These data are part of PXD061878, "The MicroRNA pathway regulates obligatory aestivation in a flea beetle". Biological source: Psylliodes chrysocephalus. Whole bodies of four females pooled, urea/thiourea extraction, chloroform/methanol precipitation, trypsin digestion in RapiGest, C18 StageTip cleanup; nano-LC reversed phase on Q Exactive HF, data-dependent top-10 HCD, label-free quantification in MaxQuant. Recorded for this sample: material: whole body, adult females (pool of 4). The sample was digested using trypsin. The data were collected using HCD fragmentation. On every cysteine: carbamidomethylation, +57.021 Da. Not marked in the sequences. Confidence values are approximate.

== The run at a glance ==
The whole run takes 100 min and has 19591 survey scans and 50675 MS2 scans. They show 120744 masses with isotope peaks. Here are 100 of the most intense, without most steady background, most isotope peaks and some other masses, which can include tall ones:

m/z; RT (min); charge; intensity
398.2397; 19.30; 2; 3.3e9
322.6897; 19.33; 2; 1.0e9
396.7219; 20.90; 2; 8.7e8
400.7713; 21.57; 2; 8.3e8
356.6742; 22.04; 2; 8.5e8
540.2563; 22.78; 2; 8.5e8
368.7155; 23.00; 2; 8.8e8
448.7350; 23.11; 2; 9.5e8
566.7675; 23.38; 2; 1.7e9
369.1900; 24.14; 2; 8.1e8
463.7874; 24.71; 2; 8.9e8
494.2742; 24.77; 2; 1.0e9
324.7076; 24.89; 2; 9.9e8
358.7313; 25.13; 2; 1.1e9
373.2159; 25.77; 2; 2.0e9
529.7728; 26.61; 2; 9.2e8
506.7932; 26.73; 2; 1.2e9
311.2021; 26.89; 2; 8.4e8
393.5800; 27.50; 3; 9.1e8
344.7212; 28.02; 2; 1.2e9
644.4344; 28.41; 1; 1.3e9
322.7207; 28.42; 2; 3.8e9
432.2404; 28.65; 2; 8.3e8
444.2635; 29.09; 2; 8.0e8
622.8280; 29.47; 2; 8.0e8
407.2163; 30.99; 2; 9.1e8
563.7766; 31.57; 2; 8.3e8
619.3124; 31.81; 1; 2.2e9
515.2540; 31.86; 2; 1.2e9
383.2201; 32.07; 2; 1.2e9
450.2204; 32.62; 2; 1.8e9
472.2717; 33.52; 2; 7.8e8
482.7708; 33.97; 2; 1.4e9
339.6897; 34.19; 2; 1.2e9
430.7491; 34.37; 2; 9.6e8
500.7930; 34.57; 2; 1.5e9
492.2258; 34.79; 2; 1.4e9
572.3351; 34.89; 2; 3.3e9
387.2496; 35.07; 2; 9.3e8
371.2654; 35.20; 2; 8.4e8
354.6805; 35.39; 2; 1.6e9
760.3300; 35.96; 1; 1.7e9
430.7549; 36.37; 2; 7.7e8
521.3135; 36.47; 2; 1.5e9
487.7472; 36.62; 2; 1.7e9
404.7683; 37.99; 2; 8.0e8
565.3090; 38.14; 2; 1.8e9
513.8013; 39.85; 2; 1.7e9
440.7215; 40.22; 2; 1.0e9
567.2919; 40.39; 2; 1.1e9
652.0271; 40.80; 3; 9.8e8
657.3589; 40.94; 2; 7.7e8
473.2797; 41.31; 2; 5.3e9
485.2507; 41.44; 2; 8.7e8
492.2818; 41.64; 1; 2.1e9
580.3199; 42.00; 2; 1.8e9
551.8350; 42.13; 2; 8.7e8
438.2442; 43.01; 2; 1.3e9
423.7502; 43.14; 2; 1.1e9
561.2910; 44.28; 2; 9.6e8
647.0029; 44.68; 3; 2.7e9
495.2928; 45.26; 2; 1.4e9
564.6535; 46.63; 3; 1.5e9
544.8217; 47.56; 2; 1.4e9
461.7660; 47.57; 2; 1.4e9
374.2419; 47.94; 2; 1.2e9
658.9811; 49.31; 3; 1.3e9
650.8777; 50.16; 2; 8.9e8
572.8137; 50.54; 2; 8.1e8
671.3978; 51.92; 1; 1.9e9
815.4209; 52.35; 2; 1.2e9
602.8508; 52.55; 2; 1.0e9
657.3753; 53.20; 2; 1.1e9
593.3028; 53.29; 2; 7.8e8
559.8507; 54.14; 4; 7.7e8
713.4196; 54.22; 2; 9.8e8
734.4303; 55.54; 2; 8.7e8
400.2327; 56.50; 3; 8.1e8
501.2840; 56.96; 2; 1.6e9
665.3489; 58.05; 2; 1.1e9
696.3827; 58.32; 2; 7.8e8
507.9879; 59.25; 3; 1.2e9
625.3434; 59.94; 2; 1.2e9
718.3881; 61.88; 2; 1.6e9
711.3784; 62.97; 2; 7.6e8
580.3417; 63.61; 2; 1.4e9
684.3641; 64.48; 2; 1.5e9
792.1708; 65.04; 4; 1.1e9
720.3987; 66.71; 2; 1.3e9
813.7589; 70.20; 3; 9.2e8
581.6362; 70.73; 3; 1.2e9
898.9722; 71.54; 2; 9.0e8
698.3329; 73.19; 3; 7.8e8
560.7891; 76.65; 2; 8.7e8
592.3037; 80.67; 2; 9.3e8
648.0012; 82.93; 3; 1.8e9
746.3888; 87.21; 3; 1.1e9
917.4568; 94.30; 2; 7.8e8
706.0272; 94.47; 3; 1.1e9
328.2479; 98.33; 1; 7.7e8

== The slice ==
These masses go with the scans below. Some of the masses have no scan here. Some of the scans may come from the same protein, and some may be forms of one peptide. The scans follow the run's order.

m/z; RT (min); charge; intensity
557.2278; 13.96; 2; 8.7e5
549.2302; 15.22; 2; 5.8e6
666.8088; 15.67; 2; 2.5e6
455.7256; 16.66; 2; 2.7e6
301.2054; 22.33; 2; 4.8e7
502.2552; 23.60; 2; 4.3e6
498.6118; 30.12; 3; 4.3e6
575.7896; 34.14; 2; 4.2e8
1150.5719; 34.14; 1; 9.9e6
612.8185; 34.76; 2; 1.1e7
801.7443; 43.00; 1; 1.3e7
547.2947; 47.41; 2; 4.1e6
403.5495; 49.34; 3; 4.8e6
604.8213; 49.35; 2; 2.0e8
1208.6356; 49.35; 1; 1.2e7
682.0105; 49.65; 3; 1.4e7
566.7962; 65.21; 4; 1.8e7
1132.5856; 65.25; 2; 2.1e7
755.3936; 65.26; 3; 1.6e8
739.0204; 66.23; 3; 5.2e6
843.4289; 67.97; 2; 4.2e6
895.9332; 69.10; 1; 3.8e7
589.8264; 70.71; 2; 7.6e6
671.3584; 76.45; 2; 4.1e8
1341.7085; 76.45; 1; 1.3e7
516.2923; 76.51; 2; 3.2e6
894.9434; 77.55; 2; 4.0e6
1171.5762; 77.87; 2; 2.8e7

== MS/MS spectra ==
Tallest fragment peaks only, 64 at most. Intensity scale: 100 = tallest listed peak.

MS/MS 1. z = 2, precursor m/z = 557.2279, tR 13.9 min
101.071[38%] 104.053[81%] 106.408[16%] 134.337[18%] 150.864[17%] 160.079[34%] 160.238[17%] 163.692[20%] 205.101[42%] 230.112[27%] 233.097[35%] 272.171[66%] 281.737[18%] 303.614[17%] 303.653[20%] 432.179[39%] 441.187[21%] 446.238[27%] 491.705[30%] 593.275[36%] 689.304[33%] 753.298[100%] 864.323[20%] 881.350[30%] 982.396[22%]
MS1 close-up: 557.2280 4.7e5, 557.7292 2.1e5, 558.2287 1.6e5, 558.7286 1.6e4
Annotation: 272.171 [y2 +PR], 446.238 [y4 +SS], 593.275 [y5 +M[Oxidation]], 753.298 [y6 +C], 881.350 [y7 +Q], 441.187 [y7++], 982.396 [y8 +T], 491.705 [y8++], 233.097 [b2 +MT], 689.304 [y6-CH4SO], 864.323 [y7-NH3], 432.179 [y7-H2O++], 205.101 [a2], 230.112 [internal-TQ], 101.071 [Imm-Q], 104.053 [Imm-M]
Best hit: MTQCM[Oxidation]SSPR (99%)
Protein: Uncharacterized protein (PSYICH_LOCUS6820, A0A9P0GC37)

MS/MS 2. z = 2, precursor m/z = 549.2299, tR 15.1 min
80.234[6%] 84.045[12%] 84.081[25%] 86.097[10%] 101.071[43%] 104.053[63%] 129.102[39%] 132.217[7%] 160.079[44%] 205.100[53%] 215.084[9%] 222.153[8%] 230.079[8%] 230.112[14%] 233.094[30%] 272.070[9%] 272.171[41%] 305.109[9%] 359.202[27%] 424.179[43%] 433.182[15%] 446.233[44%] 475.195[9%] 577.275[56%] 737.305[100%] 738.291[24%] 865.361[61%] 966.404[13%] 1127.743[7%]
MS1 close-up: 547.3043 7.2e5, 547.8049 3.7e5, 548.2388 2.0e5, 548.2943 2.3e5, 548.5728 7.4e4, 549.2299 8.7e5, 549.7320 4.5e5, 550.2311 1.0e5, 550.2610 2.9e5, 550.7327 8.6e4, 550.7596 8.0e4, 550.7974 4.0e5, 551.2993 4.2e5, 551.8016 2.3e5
Compared with scan 1, this peptide measures about 16.00 Da lighter. Shared peaks include scan 1's b2, y2 and y4. Moved by the same mass, divided by the ion's charge: that scan's y5 to 577.275, y6 to 737.305, y7 to 865.361, y7++ to 433.182, y8 to 966.404.
Annotation: 272.171 [y2 +PR], 359.202 [y3 +S], 446.233 [y4 +S], 577.275 [y5 +M], 737.305 [y6 +C], 865.361 [y7 +Q], 433.182 [y7++], 966.404 [y8 +T], 233.094 [b2 +MT], 424.179 [y7-H2O++], 475.195 [y8-NH3++], 215.084 [b2-H2O], 205.100 [a2], 230.112 [internal-TQ], 84.045 [Imm-Q-NH3], 101.071 [Imm-Q], 104.053 [Imm-M]
Best hit: MTQCMSSPR (99%)
Protein: Uncharacterized protein (PSYICH_LOCUS6820, A0A9P0GC37)

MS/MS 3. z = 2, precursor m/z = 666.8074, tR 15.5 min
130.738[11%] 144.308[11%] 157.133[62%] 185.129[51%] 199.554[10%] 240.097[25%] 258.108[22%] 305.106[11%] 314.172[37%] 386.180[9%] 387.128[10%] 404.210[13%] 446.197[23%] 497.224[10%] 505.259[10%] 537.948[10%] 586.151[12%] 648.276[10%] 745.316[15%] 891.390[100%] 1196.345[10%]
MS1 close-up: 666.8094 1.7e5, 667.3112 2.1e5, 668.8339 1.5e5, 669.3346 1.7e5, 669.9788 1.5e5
Annotation: 404.210 [y3 +KEQ], 505.259 [y4 +T], 891.390 [y7 +PCE], 446.197 [y7++], 185.129 [b2 +AL], 314.172 [b3 +E], 258.108 [y2-H2O], 157.133 [a2], 745.316 [internal-PCETKE]
Best hit: ALEQPCETKEQ (99%)
Protein: Uncharacterized protein (PSYICH_LOCUS6820, A0A9P0GC37)

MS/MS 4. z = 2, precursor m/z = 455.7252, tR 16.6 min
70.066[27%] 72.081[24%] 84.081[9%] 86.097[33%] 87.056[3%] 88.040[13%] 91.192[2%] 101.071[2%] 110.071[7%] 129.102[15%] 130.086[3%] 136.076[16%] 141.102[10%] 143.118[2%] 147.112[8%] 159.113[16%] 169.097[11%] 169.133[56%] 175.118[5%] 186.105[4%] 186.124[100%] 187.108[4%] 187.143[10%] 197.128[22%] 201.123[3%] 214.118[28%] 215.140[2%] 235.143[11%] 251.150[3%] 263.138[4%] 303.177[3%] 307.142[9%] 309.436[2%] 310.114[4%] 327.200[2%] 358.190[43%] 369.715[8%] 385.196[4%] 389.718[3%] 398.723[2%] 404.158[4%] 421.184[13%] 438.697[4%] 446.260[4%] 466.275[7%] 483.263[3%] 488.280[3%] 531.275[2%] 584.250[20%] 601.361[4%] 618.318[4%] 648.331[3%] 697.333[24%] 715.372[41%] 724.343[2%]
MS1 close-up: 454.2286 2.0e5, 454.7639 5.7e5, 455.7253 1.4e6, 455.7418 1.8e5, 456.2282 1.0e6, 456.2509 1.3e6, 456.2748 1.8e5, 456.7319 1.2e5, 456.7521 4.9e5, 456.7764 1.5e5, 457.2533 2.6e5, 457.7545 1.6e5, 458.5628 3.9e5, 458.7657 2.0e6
Annotation: 147.112 [y1 +K], 307.142 [y2 +C], 421.184 [y3 +N], 584.250 [y4 +Y], 697.333 [y5 +I], 214.118 [b2 +NV], 327.200 [b3 +I], 129.102 [y1-H2O], 130.086 [y1-NH3], 404.158 [y3-NH3], 87.056 [a1], 186.124 [a2], 72.081 [Imm-V], 84.081 [Imm-K-NH3], 86.097 [Imm-L/I], 136.076 [Imm-Y]
Best hit: NVIYNCK (99%)
Protein: Uncharacterized protein (PSYICH_LOCUS6820, A0A9P0GC37)

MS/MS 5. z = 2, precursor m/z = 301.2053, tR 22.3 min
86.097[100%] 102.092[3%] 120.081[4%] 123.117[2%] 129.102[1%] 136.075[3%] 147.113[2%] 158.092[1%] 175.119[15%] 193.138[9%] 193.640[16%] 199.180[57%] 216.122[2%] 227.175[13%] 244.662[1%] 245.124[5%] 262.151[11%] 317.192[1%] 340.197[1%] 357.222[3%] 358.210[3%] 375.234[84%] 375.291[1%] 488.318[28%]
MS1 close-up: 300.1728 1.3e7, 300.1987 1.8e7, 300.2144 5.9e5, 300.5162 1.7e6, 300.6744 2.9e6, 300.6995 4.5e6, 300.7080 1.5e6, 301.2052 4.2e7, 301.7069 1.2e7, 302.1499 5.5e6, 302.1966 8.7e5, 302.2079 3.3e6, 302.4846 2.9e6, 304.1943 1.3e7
Annotation: none
Best hit: unidentified

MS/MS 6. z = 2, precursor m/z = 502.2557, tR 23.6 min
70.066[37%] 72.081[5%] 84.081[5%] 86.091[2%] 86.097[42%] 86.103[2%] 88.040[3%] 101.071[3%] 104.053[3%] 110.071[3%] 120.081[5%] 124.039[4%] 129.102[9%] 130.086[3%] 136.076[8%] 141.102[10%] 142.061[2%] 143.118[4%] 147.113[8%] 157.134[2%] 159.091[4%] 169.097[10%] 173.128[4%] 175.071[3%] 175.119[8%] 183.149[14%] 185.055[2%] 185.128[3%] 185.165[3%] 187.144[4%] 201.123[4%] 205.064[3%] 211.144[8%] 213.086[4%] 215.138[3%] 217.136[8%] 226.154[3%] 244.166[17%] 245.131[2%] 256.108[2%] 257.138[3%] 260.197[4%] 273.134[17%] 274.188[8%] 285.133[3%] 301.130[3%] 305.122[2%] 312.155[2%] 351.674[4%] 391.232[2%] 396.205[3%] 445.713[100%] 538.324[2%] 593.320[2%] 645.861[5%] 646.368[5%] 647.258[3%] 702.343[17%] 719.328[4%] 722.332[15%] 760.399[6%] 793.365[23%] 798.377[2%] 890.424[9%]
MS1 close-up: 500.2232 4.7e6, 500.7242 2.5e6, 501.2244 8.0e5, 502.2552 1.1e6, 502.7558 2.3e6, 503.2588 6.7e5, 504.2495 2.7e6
Annotation: 147.113 [y1 +K], 244.166 [y2 +P], 391.232 [y3 +F], 722.332 [y6 +GNC], 793.365 [y7 +A], 890.424 [y8 +P], 445.713 [y8++], 211.144 [b2 +LP], 129.102 [y1-H2O], 130.086 [y1-NH3], 226.154 [y2-H2O], 183.149 [a2], 141.102 [internal-PA-CO], 169.097 [internal-PA], 647.258 [internal-PAGNCF], 70.066 [Imm-P], 84.081 [Imm-K-NH3], 86.097 [Imm-L/I], 120.081 [Imm-F]
Best hit: LPAGNCFPK (99%)
Protein: Uncharacterized protein (PSYICH_LOCUS6820, A0A9P0GC37)

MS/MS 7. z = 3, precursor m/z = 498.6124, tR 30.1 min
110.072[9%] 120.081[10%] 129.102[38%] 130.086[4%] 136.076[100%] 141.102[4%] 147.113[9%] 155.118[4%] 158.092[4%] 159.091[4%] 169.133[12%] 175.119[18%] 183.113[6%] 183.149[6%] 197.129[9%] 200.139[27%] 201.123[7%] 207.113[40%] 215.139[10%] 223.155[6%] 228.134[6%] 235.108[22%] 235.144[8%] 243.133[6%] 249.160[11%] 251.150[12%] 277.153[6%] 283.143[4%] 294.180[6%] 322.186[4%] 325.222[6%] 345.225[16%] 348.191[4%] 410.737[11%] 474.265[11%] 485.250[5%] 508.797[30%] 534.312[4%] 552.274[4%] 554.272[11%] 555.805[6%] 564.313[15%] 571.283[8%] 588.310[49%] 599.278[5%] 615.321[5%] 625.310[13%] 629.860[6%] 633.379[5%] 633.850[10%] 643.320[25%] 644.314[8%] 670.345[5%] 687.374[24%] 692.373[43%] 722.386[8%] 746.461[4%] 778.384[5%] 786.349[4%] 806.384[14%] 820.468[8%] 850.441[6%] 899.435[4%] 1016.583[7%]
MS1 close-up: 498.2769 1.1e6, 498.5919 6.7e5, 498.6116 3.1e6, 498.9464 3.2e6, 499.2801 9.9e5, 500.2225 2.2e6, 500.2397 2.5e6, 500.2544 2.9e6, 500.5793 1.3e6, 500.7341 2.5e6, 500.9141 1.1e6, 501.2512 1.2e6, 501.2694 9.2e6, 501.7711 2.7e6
Annotation: 147.113 [y1 +K], 534.312 [y4 +HHL], 633.379 [y5 +V], 746.461 [y6 +L], 555.805 [y9++ +SNY], 633.850 [y11++ +GV], 228.134 [b2 +NI], 129.102 [y1-H2O], 130.086 [y1-NH3], 200.139 [a2], 110.072 [Imm-H], 136.076 [Imm-Y]
Best hit: NIGVSNYLVHHLK (99%)
Protein: NADP-dependent oxidoreductase domain-containing protein (PSYICH_LOCUS8373, A0A9P0GEQ4)

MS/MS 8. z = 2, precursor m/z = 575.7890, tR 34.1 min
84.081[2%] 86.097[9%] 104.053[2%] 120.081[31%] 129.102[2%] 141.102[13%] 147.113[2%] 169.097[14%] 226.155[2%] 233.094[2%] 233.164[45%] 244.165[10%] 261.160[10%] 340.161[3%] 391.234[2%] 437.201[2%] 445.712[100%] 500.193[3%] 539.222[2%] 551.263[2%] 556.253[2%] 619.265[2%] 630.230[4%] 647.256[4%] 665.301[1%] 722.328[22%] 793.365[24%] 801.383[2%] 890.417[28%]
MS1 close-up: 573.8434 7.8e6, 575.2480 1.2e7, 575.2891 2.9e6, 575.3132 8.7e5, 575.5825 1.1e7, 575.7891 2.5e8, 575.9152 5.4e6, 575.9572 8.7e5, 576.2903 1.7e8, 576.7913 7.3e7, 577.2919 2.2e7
Compared with scan 6, this peptide measures about 147.07 Da heavier. Shared peaks include that scan's y1, y2, y3, y6, y7, y8 and y8++.
Annotation: 147.113 [y1 +K], 244.165 [y2 +P], 391.234 [y3 +F], 551.263 [y4 +C], 665.301 [y5 +N], 722.328 [y6 +G], 793.365 [y7 +A], 890.417 [y8 +P], 445.712 [y8++], 261.160 [b2 +FL], 129.102 [y1-H2O], 226.155 [y2-H2O], 437.201 [y8-NH3++], 233.164 [a2], 141.102 [internal-PA-CO], 169.097 [internal-PA], 340.161 [internal-PAGN], 500.193 [internal-PAGNC], 647.256 [internal-PAGNCF], 84.081 [Imm-K-NH3], 86.097 [Imm-L/I], 120.081 [Imm-F]
Best hit: FLPAGNCFPK (99%)
Protein: Uncharacterized protein (PSYICH_LOCUS6820, A0A9P0GC37)

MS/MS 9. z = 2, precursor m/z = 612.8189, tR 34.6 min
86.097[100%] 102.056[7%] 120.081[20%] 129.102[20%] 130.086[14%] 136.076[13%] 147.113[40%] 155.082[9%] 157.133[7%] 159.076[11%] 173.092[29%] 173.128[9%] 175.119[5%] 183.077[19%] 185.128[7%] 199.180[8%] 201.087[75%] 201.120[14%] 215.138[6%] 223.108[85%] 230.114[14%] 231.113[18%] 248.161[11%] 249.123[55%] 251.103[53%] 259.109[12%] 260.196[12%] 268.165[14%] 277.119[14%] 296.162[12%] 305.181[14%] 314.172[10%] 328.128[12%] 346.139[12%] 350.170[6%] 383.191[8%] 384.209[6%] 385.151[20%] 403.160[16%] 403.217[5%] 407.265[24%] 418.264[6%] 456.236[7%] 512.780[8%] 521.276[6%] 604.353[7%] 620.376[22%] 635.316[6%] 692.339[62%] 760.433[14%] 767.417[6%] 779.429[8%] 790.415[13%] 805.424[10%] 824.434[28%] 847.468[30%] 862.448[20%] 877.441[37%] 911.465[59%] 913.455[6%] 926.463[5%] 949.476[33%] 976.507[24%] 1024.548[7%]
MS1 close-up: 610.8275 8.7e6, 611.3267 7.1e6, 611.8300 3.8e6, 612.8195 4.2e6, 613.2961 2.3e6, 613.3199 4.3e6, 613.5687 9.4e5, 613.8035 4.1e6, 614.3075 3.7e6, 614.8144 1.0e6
Annotation: 147.113 [y1 +K], 260.196 [y2 +L], 407.265 [y3 +F], 620.376 [y6 +GGV], 767.417 [y7 +M[Oxidation]], 384.209 [y7++], 824.434 [y8 +G], 911.465 [y9 +S], 456.236 [y9++], 1024.548 [y10 +I], 512.780 [y10++], 201.087 [b2 +EA], 314.172 [b3 +I], 129.102 [y1-H2O], 130.086 [y1-NH3], 760.433 [y8-CH4SO], 847.468 [y9-CH4SO], 183.077 [b2-H2O], 296.162 [b3-H2O], 383.191 [b4-H2O], 102.056 [a1], 173.092 [a2], 157.133 [internal-AI-CO], 185.128 [internal-AI], 86.097 [Imm-L/I], 120.081 [Imm-F]
Best hit: EAISGM[Oxidation]GGVFLK (99%)
Protein: Uncharacterized protein (PSYICH_LOCUS6820, A0A9P0GC37)
Further peaks fit a co-eluting peptide: EFSGLGNCLTK/2 at m/z 613.30, with 248.161 [y2], 277.119 [b2], 521.276 [y4], 635.316 [y5], 692.339 [y6], 805.424 [y7], 862.448 [y8], 949.476 [y9]

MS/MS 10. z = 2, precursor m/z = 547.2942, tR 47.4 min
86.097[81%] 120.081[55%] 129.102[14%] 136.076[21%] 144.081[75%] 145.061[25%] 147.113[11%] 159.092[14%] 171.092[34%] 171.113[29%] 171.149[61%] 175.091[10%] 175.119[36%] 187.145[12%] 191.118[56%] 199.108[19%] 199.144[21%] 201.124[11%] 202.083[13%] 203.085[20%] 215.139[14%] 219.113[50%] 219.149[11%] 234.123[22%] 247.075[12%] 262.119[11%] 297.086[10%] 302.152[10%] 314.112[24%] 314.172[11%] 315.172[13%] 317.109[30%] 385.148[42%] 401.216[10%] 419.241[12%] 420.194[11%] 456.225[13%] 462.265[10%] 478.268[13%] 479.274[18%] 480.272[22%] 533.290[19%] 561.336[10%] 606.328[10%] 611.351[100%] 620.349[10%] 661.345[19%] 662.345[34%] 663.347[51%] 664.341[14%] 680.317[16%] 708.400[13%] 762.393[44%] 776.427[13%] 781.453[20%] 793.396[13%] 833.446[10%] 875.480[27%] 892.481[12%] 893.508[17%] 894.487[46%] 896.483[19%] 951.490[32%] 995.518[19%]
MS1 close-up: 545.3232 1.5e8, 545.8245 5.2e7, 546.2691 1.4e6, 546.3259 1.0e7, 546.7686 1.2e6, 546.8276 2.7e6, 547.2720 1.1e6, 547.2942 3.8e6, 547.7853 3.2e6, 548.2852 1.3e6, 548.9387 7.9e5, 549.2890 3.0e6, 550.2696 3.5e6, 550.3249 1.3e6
Annotation: 175.119 [y1 +R], 533.290 [y4 +LMN], 661.345 [y5 +Q], 762.393 [y6 +T], 875.480 [y7 +L], 219.113 [b2 +AF], 191.118 [a2], 86.097 [Imm-L/I], 120.081 [Imm-F]
Best hit: AFLTQLMNR (99%)
Protein: Splicing factor 3A subunit 1 (PSYICH_LOCUS733, A0A9P0G7E9)

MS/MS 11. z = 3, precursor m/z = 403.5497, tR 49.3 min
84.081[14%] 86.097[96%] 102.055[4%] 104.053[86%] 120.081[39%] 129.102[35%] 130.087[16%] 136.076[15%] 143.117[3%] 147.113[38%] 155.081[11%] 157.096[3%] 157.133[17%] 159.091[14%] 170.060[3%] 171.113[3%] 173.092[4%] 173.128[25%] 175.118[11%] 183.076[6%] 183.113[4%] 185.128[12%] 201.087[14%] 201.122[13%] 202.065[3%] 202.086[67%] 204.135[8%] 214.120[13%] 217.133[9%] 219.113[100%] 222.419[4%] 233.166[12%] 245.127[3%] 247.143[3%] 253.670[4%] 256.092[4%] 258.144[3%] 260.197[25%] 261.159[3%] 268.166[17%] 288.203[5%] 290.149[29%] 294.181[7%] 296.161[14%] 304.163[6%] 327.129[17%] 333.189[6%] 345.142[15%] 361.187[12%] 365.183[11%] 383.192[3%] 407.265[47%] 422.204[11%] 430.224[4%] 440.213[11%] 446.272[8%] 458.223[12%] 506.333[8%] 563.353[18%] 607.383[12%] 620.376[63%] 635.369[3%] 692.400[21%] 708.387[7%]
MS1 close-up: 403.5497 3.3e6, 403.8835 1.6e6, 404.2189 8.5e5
Compared with scan 9, the neutral mass is about 16.00 Da lighter. Shared peaks include scan 9's b2, y1, y2, y3 and y6.
Annotation: 147.113 [y1 +K], 260.197 [y2 +L], 407.265 [y3 +F], 204.135 [y3++], 506.333 [y4 +V], 253.670 [y4++], 563.353 [y5 +G], 620.376 [y6 +G], 201.087 [b2 +EA], 458.223 [b5 +ISG], 129.102 [y1-H2O], 130.087 [y1-NH3], 183.076 [b2-H2O], 296.161 [b3-H2O], 383.192 [b4-H2O], 440.213 [b5-H2O], 102.055 [a1], 173.092 [a2], 157.096 [internal-GV], 157.133 [internal-AI-CO], 173.128 [internal-IS-CO], 183.113 [internal-IS-H2O], 185.128 [internal-AI], 201.122 [internal-IS], 214.120 [internal-GGV], 233.166 [internal-FL-CO], 247.143 [internal-VF], 258.144 [internal-ISG], 261.159 [internal-FL], 304.163 [internal-GVF], 361.187 [internal-GGVF], 84.081 [Imm-K-NH3], 86.097 [Imm-L/I], 104.053 [Imm-M], 120.081 [Imm-F]
Best hit: EAISGMGGVFLK (99%)
Protein: Uncharacterized protein (PSYICH_LOCUS6820, A0A9P0GC37)

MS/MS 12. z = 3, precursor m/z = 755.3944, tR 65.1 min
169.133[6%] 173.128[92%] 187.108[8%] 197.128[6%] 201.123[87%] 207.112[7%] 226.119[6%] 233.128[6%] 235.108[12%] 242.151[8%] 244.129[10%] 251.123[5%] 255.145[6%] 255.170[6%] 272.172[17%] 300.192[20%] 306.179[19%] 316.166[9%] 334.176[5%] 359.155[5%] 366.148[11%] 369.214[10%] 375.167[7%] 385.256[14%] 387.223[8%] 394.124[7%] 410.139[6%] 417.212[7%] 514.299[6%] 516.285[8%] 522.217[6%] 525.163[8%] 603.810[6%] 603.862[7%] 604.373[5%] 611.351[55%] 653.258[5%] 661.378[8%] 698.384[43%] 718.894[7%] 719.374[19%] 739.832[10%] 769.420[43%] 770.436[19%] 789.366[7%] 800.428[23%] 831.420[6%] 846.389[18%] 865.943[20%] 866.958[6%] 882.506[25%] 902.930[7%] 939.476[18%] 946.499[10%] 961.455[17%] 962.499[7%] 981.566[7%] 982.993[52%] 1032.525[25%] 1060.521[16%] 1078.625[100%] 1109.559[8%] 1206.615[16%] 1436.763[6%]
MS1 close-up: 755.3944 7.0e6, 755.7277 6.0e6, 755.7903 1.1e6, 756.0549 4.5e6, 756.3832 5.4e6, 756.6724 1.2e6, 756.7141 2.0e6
Annotation: 272.172 [y2 +PR], 385.256 [y3 +I], 514.299 [y4 +E], 611.351 [y5 +P], 306.179 [y5++], 698.384 [y6 +S], 769.420 [y7 +A], 882.506 [y8 +L], 981.566 [y9 +V], 1078.625 [y10 +P], 603.862 [y11++ +K], 661.378 [y12++ +D], 1436.763 [y13 +D], 718.894 [y13++], 800.428 [y14++ +Y], 865.943 [y15++ +M], 939.476 [y16++ +F], 982.993 [y17++ +S], 1032.525 [y18++ +V], 201.123 [b2 +SL], 300.192 [b3 +V], 387.223 [b4 +S], 255.145 [y2-NH3], 369.214 [b4-H2O], 516.285 [b5-H2O], 173.128 [a2], 169.133 [internal-PV-CO], 187.108 [internal-VS], 197.128 [internal-PV], 207.112 [internal-SF-CO], 235.108 [internal-SF], 244.129 [internal-DK], 316.166 [internal-VSF-H2O], 334.176 [internal-VSF], 359.155 [internal-DDK], 366.148 [internal-SFM], 394.124 [internal-YDD], 410.139 [internal-MYD], 522.217 [internal-YDDK], 525.163 [internal-MYDD]
Best hit: SLVSFMYDDKPVLASPEIPR (99%)
Protein: Uncharacterized protein (PSYICH_LOCUS6820, A0A9P0GC37)

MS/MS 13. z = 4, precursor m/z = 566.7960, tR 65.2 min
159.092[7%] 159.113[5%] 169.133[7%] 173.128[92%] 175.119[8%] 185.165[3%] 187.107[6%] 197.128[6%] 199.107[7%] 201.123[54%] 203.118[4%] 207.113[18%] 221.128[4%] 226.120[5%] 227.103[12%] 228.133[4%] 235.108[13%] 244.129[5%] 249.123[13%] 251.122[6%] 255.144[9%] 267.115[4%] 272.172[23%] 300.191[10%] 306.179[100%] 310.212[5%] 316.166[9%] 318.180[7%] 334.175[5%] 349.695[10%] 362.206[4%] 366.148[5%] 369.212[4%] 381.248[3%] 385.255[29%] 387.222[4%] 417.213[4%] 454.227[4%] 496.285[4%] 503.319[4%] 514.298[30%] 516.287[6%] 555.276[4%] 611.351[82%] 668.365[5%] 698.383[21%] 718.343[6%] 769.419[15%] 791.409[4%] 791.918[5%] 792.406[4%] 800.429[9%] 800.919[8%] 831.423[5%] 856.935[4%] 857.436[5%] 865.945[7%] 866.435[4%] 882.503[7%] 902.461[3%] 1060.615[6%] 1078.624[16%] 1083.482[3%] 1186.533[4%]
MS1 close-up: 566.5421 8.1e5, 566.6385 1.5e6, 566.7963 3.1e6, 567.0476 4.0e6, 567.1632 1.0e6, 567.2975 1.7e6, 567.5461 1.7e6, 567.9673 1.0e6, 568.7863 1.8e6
The same neutral mass as scan 12, at another charge and at about the same time. The peaks in common include that scan's y5, y5++, y6, y7, y8, y10, y14++ and y15++.
Annotation: 175.119 [y1 +R], 272.172 [y2 +P], 385.255 [y3 +I], 514.298 [y4 +E], 611.351 [y5 +P], 306.179 [y5++], 698.383 [y6 +S], 349.695 [y6++], 769.419 [y7 +A], 882.503 [y8 +L], 1078.624 [y10 +PV], 800.429 [y14++], 865.945 [y15++ +M], 201.123 [b2 +SL], 300.191 [b3 +V], 387.222 [b4 +S], 255.144 [y2-NH3], 496.285 [y4-H2O], 1060.615 [y10-H2O], 856.935 [y15-H2O++], 857.436 [y15-NH3++], 369.212 [b4-H2O], 173.128 [a2], 159.113 [internal-VS-CO], 169.133 [internal-PV-CO], 187.107 [internal-VS], 197.128 [internal-PV], 199.107 [internal-PE-CO], 207.113 [internal-SF-CO], 227.103 [internal-PE], 235.108 [internal-SF], 244.129 [internal-DK], 310.212 [internal-PVL], 316.166 [internal-VSF-H2O], 334.175 [internal-VSF], 366.148 [internal-SFM], 381.248 [internal-PVLA]
Best hit: SLVSFMYDDKPVLASPEIPR (99%)
Protein: Uncharacterized protein (PSYICH_LOCUS6820, A0A9P0GC37)

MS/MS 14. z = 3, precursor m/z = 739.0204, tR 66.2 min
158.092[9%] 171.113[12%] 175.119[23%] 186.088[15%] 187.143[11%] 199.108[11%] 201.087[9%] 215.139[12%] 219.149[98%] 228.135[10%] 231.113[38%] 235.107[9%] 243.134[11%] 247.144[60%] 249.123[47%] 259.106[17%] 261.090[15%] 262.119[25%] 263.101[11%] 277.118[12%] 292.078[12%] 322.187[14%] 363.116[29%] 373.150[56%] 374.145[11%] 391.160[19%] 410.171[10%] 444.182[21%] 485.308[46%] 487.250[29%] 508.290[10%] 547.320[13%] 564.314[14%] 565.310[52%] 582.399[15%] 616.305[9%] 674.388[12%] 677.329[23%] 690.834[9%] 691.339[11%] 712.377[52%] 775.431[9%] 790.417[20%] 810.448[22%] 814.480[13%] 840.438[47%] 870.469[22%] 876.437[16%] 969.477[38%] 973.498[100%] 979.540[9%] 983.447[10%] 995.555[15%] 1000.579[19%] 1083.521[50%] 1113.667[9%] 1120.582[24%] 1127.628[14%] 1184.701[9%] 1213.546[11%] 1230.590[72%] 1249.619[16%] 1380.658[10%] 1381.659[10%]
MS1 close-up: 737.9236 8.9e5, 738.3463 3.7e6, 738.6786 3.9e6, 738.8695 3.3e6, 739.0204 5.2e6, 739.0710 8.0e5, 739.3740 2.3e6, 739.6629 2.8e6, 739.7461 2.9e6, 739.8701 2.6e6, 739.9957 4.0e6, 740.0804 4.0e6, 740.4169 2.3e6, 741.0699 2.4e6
Annotation: none
Best hit: no peptide assigned

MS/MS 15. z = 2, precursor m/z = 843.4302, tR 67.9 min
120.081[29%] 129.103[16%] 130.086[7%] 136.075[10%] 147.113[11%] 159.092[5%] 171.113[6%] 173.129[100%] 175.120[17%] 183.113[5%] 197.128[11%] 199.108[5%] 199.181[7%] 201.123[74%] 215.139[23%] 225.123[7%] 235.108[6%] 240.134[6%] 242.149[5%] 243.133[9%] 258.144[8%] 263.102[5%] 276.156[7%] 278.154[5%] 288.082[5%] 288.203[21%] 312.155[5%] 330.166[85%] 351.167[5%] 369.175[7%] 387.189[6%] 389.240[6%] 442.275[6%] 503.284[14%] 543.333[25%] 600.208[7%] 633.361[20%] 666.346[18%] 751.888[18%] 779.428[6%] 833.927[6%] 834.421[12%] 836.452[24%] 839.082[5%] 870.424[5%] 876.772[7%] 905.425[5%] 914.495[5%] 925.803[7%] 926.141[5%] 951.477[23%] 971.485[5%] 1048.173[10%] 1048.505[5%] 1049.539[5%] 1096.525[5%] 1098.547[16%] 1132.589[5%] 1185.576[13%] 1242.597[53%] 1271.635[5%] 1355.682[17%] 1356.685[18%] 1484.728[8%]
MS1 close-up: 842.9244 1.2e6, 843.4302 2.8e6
Annotation: 147.113 [y1 +K], 276.156 [y2 +E], 389.240 [y3 +L], 503.284 [y4 +N], 666.346 [y5 +Y], 779.428 [y6 +L], 836.452 [y7 +G], 951.477 [y8 +D], 1098.547 [y9 +F], 1185.576 [y10 +S], 1242.597 [y11 +G], 1355.682 [y12 +I], 1484.728 [y13 +E], 201.123 [b2 +SI], 330.166 [b3 +E], 129.103 [y1-H2O], 130.086 [y1-NH3], 258.144 [y2-H2O], 183.113 [b2-H2O], 312.155 [b3-H2O], 173.129 [a2], 833.927 [precursor-H2O++], 171.113 [internal-IG], 215.139 [internal-IE-CO], 225.123 [internal-IE-H2O], 235.108 [internal-SF], 243.133 [internal-IE], 263.102 [internal-FD], 387.189 [internal-EIGS], 120.081 [Imm-F], 136.075 [Imm-Y], 834.421 [precursor-H2O++ isotope], 1356.685 [y12 isotope]
Best hit: SIEIGSFDGLYNLEK via the M+1 peak (99%)
Protein: Uncharacterized protein (PSYICH_LOCUS6132, A0A9P0CKI1)

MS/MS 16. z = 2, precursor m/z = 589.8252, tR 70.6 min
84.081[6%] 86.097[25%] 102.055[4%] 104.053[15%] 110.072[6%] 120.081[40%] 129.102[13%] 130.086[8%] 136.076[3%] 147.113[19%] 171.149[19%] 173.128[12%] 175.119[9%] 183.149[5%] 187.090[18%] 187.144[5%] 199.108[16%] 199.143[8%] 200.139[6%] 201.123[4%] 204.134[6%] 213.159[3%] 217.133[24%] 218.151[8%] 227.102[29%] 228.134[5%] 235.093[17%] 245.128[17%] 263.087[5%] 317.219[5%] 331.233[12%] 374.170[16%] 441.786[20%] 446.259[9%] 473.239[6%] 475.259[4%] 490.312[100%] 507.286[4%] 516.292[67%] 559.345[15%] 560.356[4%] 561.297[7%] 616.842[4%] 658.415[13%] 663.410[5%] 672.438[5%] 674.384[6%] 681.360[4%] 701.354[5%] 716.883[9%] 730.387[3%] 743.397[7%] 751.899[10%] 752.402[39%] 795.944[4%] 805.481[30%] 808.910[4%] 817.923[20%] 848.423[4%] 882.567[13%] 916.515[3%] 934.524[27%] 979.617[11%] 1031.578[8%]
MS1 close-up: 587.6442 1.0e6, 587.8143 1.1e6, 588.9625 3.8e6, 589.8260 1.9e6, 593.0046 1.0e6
Annotation: 147.113 [y1 +K], 218.151 [y2 +A], 331.233 [y3 +L], 446.259 [y4 +D], 559.345 [y5 +L], 658.415 [y6 +V], 805.481 [y7 +F], 934.524 [y8 +E], 1031.578 [y9 +P], 516.292 [y9++], 245.128 [b2 +FP], 374.170 [b3 +E], 848.423 [b7], 129.102 [y1-H2O], 130.086 [y1-NH3], 200.139 [y2-H2O], 201.123 [y2-NH3], 916.515 [y8-H2O], 507.286 [y9-H2O++], 217.133 [a2], 199.108 [internal-PE-CO], 213.159 [internal-VL], 227.102 [internal-PE], 473.239 [internal-PEFV], 701.354 [internal-PEFVLD], 84.081 [Imm-K-NH3], 86.097 [Imm-L/I], 102.055 [Imm-E], 120.081 [Imm-F]
Best hit: FPEFVLDLAK (99%)
Protein: Uncharacterized protein (PSYICH_LOCUS6820, A0A9P0GC37)

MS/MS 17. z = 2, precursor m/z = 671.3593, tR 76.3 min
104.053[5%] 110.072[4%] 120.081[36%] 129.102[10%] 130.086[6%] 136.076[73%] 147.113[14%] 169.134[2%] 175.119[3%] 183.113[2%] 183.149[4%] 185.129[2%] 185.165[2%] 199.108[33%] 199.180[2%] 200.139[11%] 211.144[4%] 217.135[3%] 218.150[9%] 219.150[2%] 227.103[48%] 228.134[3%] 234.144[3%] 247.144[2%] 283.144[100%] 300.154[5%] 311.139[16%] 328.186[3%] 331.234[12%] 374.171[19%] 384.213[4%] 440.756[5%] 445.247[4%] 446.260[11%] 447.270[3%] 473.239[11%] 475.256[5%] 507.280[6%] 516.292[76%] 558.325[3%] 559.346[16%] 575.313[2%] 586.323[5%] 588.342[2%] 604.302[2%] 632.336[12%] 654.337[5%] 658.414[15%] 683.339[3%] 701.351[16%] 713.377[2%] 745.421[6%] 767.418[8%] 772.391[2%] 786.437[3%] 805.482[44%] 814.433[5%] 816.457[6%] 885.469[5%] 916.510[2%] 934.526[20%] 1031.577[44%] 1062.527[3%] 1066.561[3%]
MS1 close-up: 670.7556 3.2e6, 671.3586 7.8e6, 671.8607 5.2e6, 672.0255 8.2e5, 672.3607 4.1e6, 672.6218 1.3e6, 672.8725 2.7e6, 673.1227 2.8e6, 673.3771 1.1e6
Relative to scan 16, the neutral mass is about 163.07 Da heavier. Shared peaks include that scan's y3, y4, y5, y6, y7, y8, y9 and y9++.
Annotation: 147.113 [y1 +K], 218.150 [y2 +A], 331.234 [y3 +L], 446.260 [y4 +D], 559.346 [y5 +L], 658.414 [y6 +V], 805.482 [y7 +F], 934.526 [y8 +E], 1031.577 [y9 +P], 516.292 [y9++], 311.139 [b2 +YF], 129.102 [y1-H2O], 130.086 [y1-NH3], 200.139 [y2-H2O], 916.510 [y8-H2O], 283.144 [a2], 185.129 [internal-LA], 199.108 [internal-PE-CO], 219.150 [internal-FV-CO], 227.103 [internal-PE], 247.144 [internal-FV], 300.154 [internal-DLA], 328.186 [internal-VLD], 374.171 [internal-FPE], 473.239 [internal-PEFV], 475.256 [internal-FVLD], 586.323 [internal-PEFVL], 701.351 [internal-PEFVLD], 120.081 [Imm-F], 136.076 [Imm-Y]
Best hit: YFPEFVLDLAK (99%)
Protein: Uncharacterized protein (PSYICH_LOCUS6820, A0A9P0GC37)

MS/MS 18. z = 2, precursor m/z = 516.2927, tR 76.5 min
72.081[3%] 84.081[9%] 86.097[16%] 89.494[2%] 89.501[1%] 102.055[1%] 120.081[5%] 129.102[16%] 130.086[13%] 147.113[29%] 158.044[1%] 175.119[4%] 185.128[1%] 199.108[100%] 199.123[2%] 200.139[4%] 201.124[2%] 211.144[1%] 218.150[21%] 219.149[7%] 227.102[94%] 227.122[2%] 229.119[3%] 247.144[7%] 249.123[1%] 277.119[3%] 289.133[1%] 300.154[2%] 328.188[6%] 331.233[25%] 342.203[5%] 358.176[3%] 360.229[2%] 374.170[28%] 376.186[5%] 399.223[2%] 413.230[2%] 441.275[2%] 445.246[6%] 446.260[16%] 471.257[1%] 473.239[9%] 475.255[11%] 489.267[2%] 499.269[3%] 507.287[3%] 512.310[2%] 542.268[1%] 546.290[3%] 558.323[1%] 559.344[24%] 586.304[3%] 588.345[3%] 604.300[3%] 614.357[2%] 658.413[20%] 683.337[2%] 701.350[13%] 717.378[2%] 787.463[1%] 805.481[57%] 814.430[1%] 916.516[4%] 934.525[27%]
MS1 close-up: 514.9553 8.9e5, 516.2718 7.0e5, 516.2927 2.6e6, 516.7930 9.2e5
Compared with scan 16, the neutral mass is about 147.07 Da lighter. Recurring here: that scan's y1, y2, y3, y4, y5, y6, y7 and y8. Moved by the same mass: that scan's b3 to 227.102 (b2 here), b7 to 701.350 (b6 here).
Annotation: 147.113 [y1 +K], 218.150 [y2 +A], 331.233 [y3 +L], 446.260 [y4 +D], 559.344 [y5 +L], 658.413 [y6 +V], 805.481 [y7 +F], 934.525 [y8 +E], 227.102 [b2 +PE], 374.170 [b3 +F], 473.239 [b4 +V], 701.350 [b6 +LD], 814.430 [b7 +L], 129.102 [y1-H2O], 130.086 [y1-NH3], 200.139 [y2-H2O], 201.124 [y2-NH3], 787.463 [y7-H2O], 916.516 [y8-H2O], 683.337 [b6-H2O], 199.108 [a2], 445.246 [a4], 507.287 [precursor-H2O++], 185.128 [internal-LA], 219.149 [internal-FV-CO], 229.119 [internal-LD], 247.144 [internal-FV], 249.123 [internal-EF-CO], 277.119 [internal-EF], 300.154 [internal-DLA], 328.188 [internal-VLD], 342.203 [internal-LDL], 358.176 [internal-EFV-H2O], 360.229 [internal-FVL], 376.186 [internal-EFV], 475.255 [internal-FVLD], 489.267 [internal-EFVL], 72.081 [Imm-V], 84.081 [Imm-K-NH3], 86.097 [Imm-L/I], 102.055 [Imm-E], 120.081 [Imm-F]
Best hit: PEFVLDLAK (99%)
Protein: Uncharacterized protein (PSYICH_LOCUS6820, A0A9P0GC37)

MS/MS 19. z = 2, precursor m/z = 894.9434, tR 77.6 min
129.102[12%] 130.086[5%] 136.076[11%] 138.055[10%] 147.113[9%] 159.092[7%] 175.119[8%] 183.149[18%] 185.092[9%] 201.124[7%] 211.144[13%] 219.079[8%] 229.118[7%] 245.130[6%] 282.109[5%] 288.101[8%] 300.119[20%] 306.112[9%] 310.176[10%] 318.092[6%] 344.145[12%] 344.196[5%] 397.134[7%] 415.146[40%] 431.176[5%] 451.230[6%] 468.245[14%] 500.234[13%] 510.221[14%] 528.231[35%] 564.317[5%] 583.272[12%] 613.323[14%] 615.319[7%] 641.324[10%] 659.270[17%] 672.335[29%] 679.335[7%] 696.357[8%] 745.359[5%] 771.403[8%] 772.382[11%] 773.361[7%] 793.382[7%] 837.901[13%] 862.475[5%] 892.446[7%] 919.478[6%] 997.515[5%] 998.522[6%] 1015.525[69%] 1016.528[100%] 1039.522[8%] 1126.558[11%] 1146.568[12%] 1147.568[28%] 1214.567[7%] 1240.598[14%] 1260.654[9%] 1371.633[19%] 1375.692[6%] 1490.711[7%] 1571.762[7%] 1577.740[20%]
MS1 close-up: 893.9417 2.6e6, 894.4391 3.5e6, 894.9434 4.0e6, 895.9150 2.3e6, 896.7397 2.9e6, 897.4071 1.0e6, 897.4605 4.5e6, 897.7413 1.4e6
Annotation: 147.113 [y1 +K], 310.176 [y2 +Y], 468.245 [y4 +GT], 615.319 [y5 +F], 672.335 [y6 +G], 771.403 [y7 +V], 1015.525 [y9 +PF], 1146.568 [y10 +M], 745.359 [y13++ +DDL], 211.144 [b2 +LP], 528.231 [b5 +SDD], 129.102 [y1-H2O], 130.086 [y1-NH3], 451.230 [y8-NH3++], 997.515 [y9-H2O], 679.335 [y12-NH3++], 510.221 [b5-H2O], 183.149 [a2], 500.234 [a5], 282.109 [internal-PSD-H2O], 300.119 [internal-PSD], 318.092 [internal-SDD], 344.145 [internal-DDL], 344.196 [internal-PFV], 415.146 [internal-PSDD], 431.176 [internal-SDDL], 659.270 [internal-PSDDLM], 136.076 [Imm-Y], 998.522 [y9-H2O isotope], 1016.528 [y9 isotope], 1147.568 [y10 isotope]
Best hit: LPSDDLMPFVGFGTYK via the M+2 peak (99%)
Protein: NADP-dependent oxidoreductase domain-containing protein (PSYICH_LOCUS8373, A0A9P0GEQ4)

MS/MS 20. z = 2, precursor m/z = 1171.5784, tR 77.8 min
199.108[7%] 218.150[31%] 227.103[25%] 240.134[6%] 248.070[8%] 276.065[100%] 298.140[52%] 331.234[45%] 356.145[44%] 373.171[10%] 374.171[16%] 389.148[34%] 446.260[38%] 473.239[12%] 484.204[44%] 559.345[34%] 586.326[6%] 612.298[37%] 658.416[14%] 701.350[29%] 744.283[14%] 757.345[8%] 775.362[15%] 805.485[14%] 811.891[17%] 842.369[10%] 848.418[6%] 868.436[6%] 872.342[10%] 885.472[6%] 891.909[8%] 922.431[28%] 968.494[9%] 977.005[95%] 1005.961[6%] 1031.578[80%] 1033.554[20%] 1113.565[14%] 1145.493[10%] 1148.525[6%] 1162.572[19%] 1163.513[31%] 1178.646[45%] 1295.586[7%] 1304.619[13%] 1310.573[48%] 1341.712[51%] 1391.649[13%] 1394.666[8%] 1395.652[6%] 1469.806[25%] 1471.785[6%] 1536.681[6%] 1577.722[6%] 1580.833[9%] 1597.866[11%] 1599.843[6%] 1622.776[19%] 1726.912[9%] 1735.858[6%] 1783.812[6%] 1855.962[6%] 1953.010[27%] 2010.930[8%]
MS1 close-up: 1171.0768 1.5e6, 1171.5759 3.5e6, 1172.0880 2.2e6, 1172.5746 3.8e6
Annotation: 218.150 [y2 +AK], 331.234 [y3 +L], 446.260 [y4 +D], 559.345 [y5 +L], 658.416 [y6 +V], 805.485 [y7 +F], 1031.578 [y9 +PE], 1178.646 [y10 +F], 1341.712 [y11 +Y], 1469.806 [y12 +K], 1597.866 [y13 +Q], 1726.912 [y14 +E], 1855.962 [y15 +E], 1953.010 [y16 +P], 977.005 [y16++], 1033.554 [y17++ +L], 1113.565 [y18++ +C], 276.065 [b2 +DC], 389.148 [b3 +L], 744.283 [b6 +PEE], 872.342 [b7 +Q], 1163.513 [b9 +KY], 1310.573 [b10 +F], 1536.681 [b12 +PE], 842.369 [b13++ +F], 891.909 [b14++ +V], 2010.930 [b16 +LD], 1005.961 [b16++], 1580.833 [y13-NH3], 968.494 [y16-NH3++], 1145.493 [b9-H2O], 248.070 [a2], 1162.572 [precursor-NH3++], 199.108 [internal-PE-CO], 227.103 [internal-PE], 356.145 [internal-PEE], 374.171 [internal-FPE], 473.239 [internal-PEFV], 484.204 [internal-PEEQ], 586.326 [internal-PEFVL], 612.298 [internal-PEEQK], 701.350 [internal-PEFVLD], 775.362 [internal-PEEQKY]
Best hit: DCLPEEQKYFPEFVLDLAK via the M+1 peak (99%)
Protein: Uncharacterized protein (PSYICH_LOCUS6820, A0A9P0GC37)

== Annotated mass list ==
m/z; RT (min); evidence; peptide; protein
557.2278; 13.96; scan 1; MTQCM[Oxidation]SSPR; Uncharacterized protein (A0A9P0GC37)
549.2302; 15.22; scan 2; MTQCMSSPR; Uncharacterized protein (A0A9P0GC37)
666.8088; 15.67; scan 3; ALEQPCETKEQ; Uncharacterized protein (A0A9P0GC37)
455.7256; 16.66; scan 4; NVIYNCK; Uncharacterized protein (A0A9P0GC37)
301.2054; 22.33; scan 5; not assigned; -
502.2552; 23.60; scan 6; LPAGNCFPK; Uncharacterized protein (A0A9P0GC37)
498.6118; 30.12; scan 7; NIGVSNYLVHHLK; NADP-dependent oxidoreductase domain-containing protein (A0A9P0GEQ4)
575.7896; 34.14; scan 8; FLPAGNCFPK; Uncharacterized protein (A0A9P0GC37)
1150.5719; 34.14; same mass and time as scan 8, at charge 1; FLPAGNCFPK; Uncharacterized protein (A0A9P0GC37)
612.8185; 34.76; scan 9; EAISGM[Oxidation]GGVFLK; Uncharacterized protein (A0A9P0GC37)
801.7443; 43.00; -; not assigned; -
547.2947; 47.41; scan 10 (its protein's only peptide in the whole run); AFLTQLMNR; Splicing factor 3A subunit 1 (A0A9P0G7E9) (rests on one peptide)
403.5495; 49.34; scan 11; EAISGMGGVFLK; Uncharacterized protein (A0A9P0GC37)
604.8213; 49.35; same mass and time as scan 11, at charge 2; EAISGMGGVFLK; Uncharacterized protein (A0A9P0GC37)
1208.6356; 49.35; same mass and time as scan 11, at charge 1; EAISGMGGVFLK; Uncharacterized protein (A0A9P0GC37)
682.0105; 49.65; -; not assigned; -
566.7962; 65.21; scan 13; SLVSFMYDDKPVLASPEIPR; Uncharacterized protein (A0A9P0GC37)
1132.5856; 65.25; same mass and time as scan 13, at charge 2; SLVSFMYDDKPVLASPEIPR; Uncharacterized protein (A0A9P0GC37)
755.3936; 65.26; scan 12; SLVSFMYDDKPVLASPEIPR; Uncharacterized protein (A0A9P0GC37)
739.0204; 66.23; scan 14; not assigned; -
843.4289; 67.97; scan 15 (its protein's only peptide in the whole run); SIEIGSFDGLYNLEK via the M+1 peak; Uncharacterized protein (A0A9P0CKI1) (rests on one peptide)
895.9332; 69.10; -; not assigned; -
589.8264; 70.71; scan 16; FPEFVLDLAK; Uncharacterized protein (A0A9P0GC37)
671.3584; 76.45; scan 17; YFPEFVLDLAK; Uncharacterized protein (A0A9P0GC37)
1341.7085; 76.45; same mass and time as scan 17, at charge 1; YFPEFVLDLAK; Uncharacterized protein (A0A9P0GC37)
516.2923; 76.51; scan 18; PEFVLDLAK; Uncharacterized protein (A0A9P0GC37)
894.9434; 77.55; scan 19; LPSDDLMPFVGFGTYK via the M+2 peak; NADP-dependent oxidoreductase domain-containing protein (A0A9P0GEQ4)
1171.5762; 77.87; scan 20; DCLPEEQKYFPEFVLDLAK via the M+1 peak; Uncharacterized protein (A0A9P0GC37)

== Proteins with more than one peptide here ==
- Scans 1, 2, 3, 4, 6, 8, 9, 11, 12, 13, 16, 17, 18 and 20: 11 peptides of Uncharacterized protein (PSYICH_LOCUS6820, A0A9P0GC37). These scans cover residues 33-44, 49-55, 74-82, 108-146, 188-197 and 219-229 of its 229 residues.
- Scans 7 and 19: 2 peptides of NADP-dependent oxidoreductase domain-containing protein (PSYICH_LOCUS8373, A0A9P0GEQ4). These scans cover residues 40-55 and 183-195 of its 324 residues.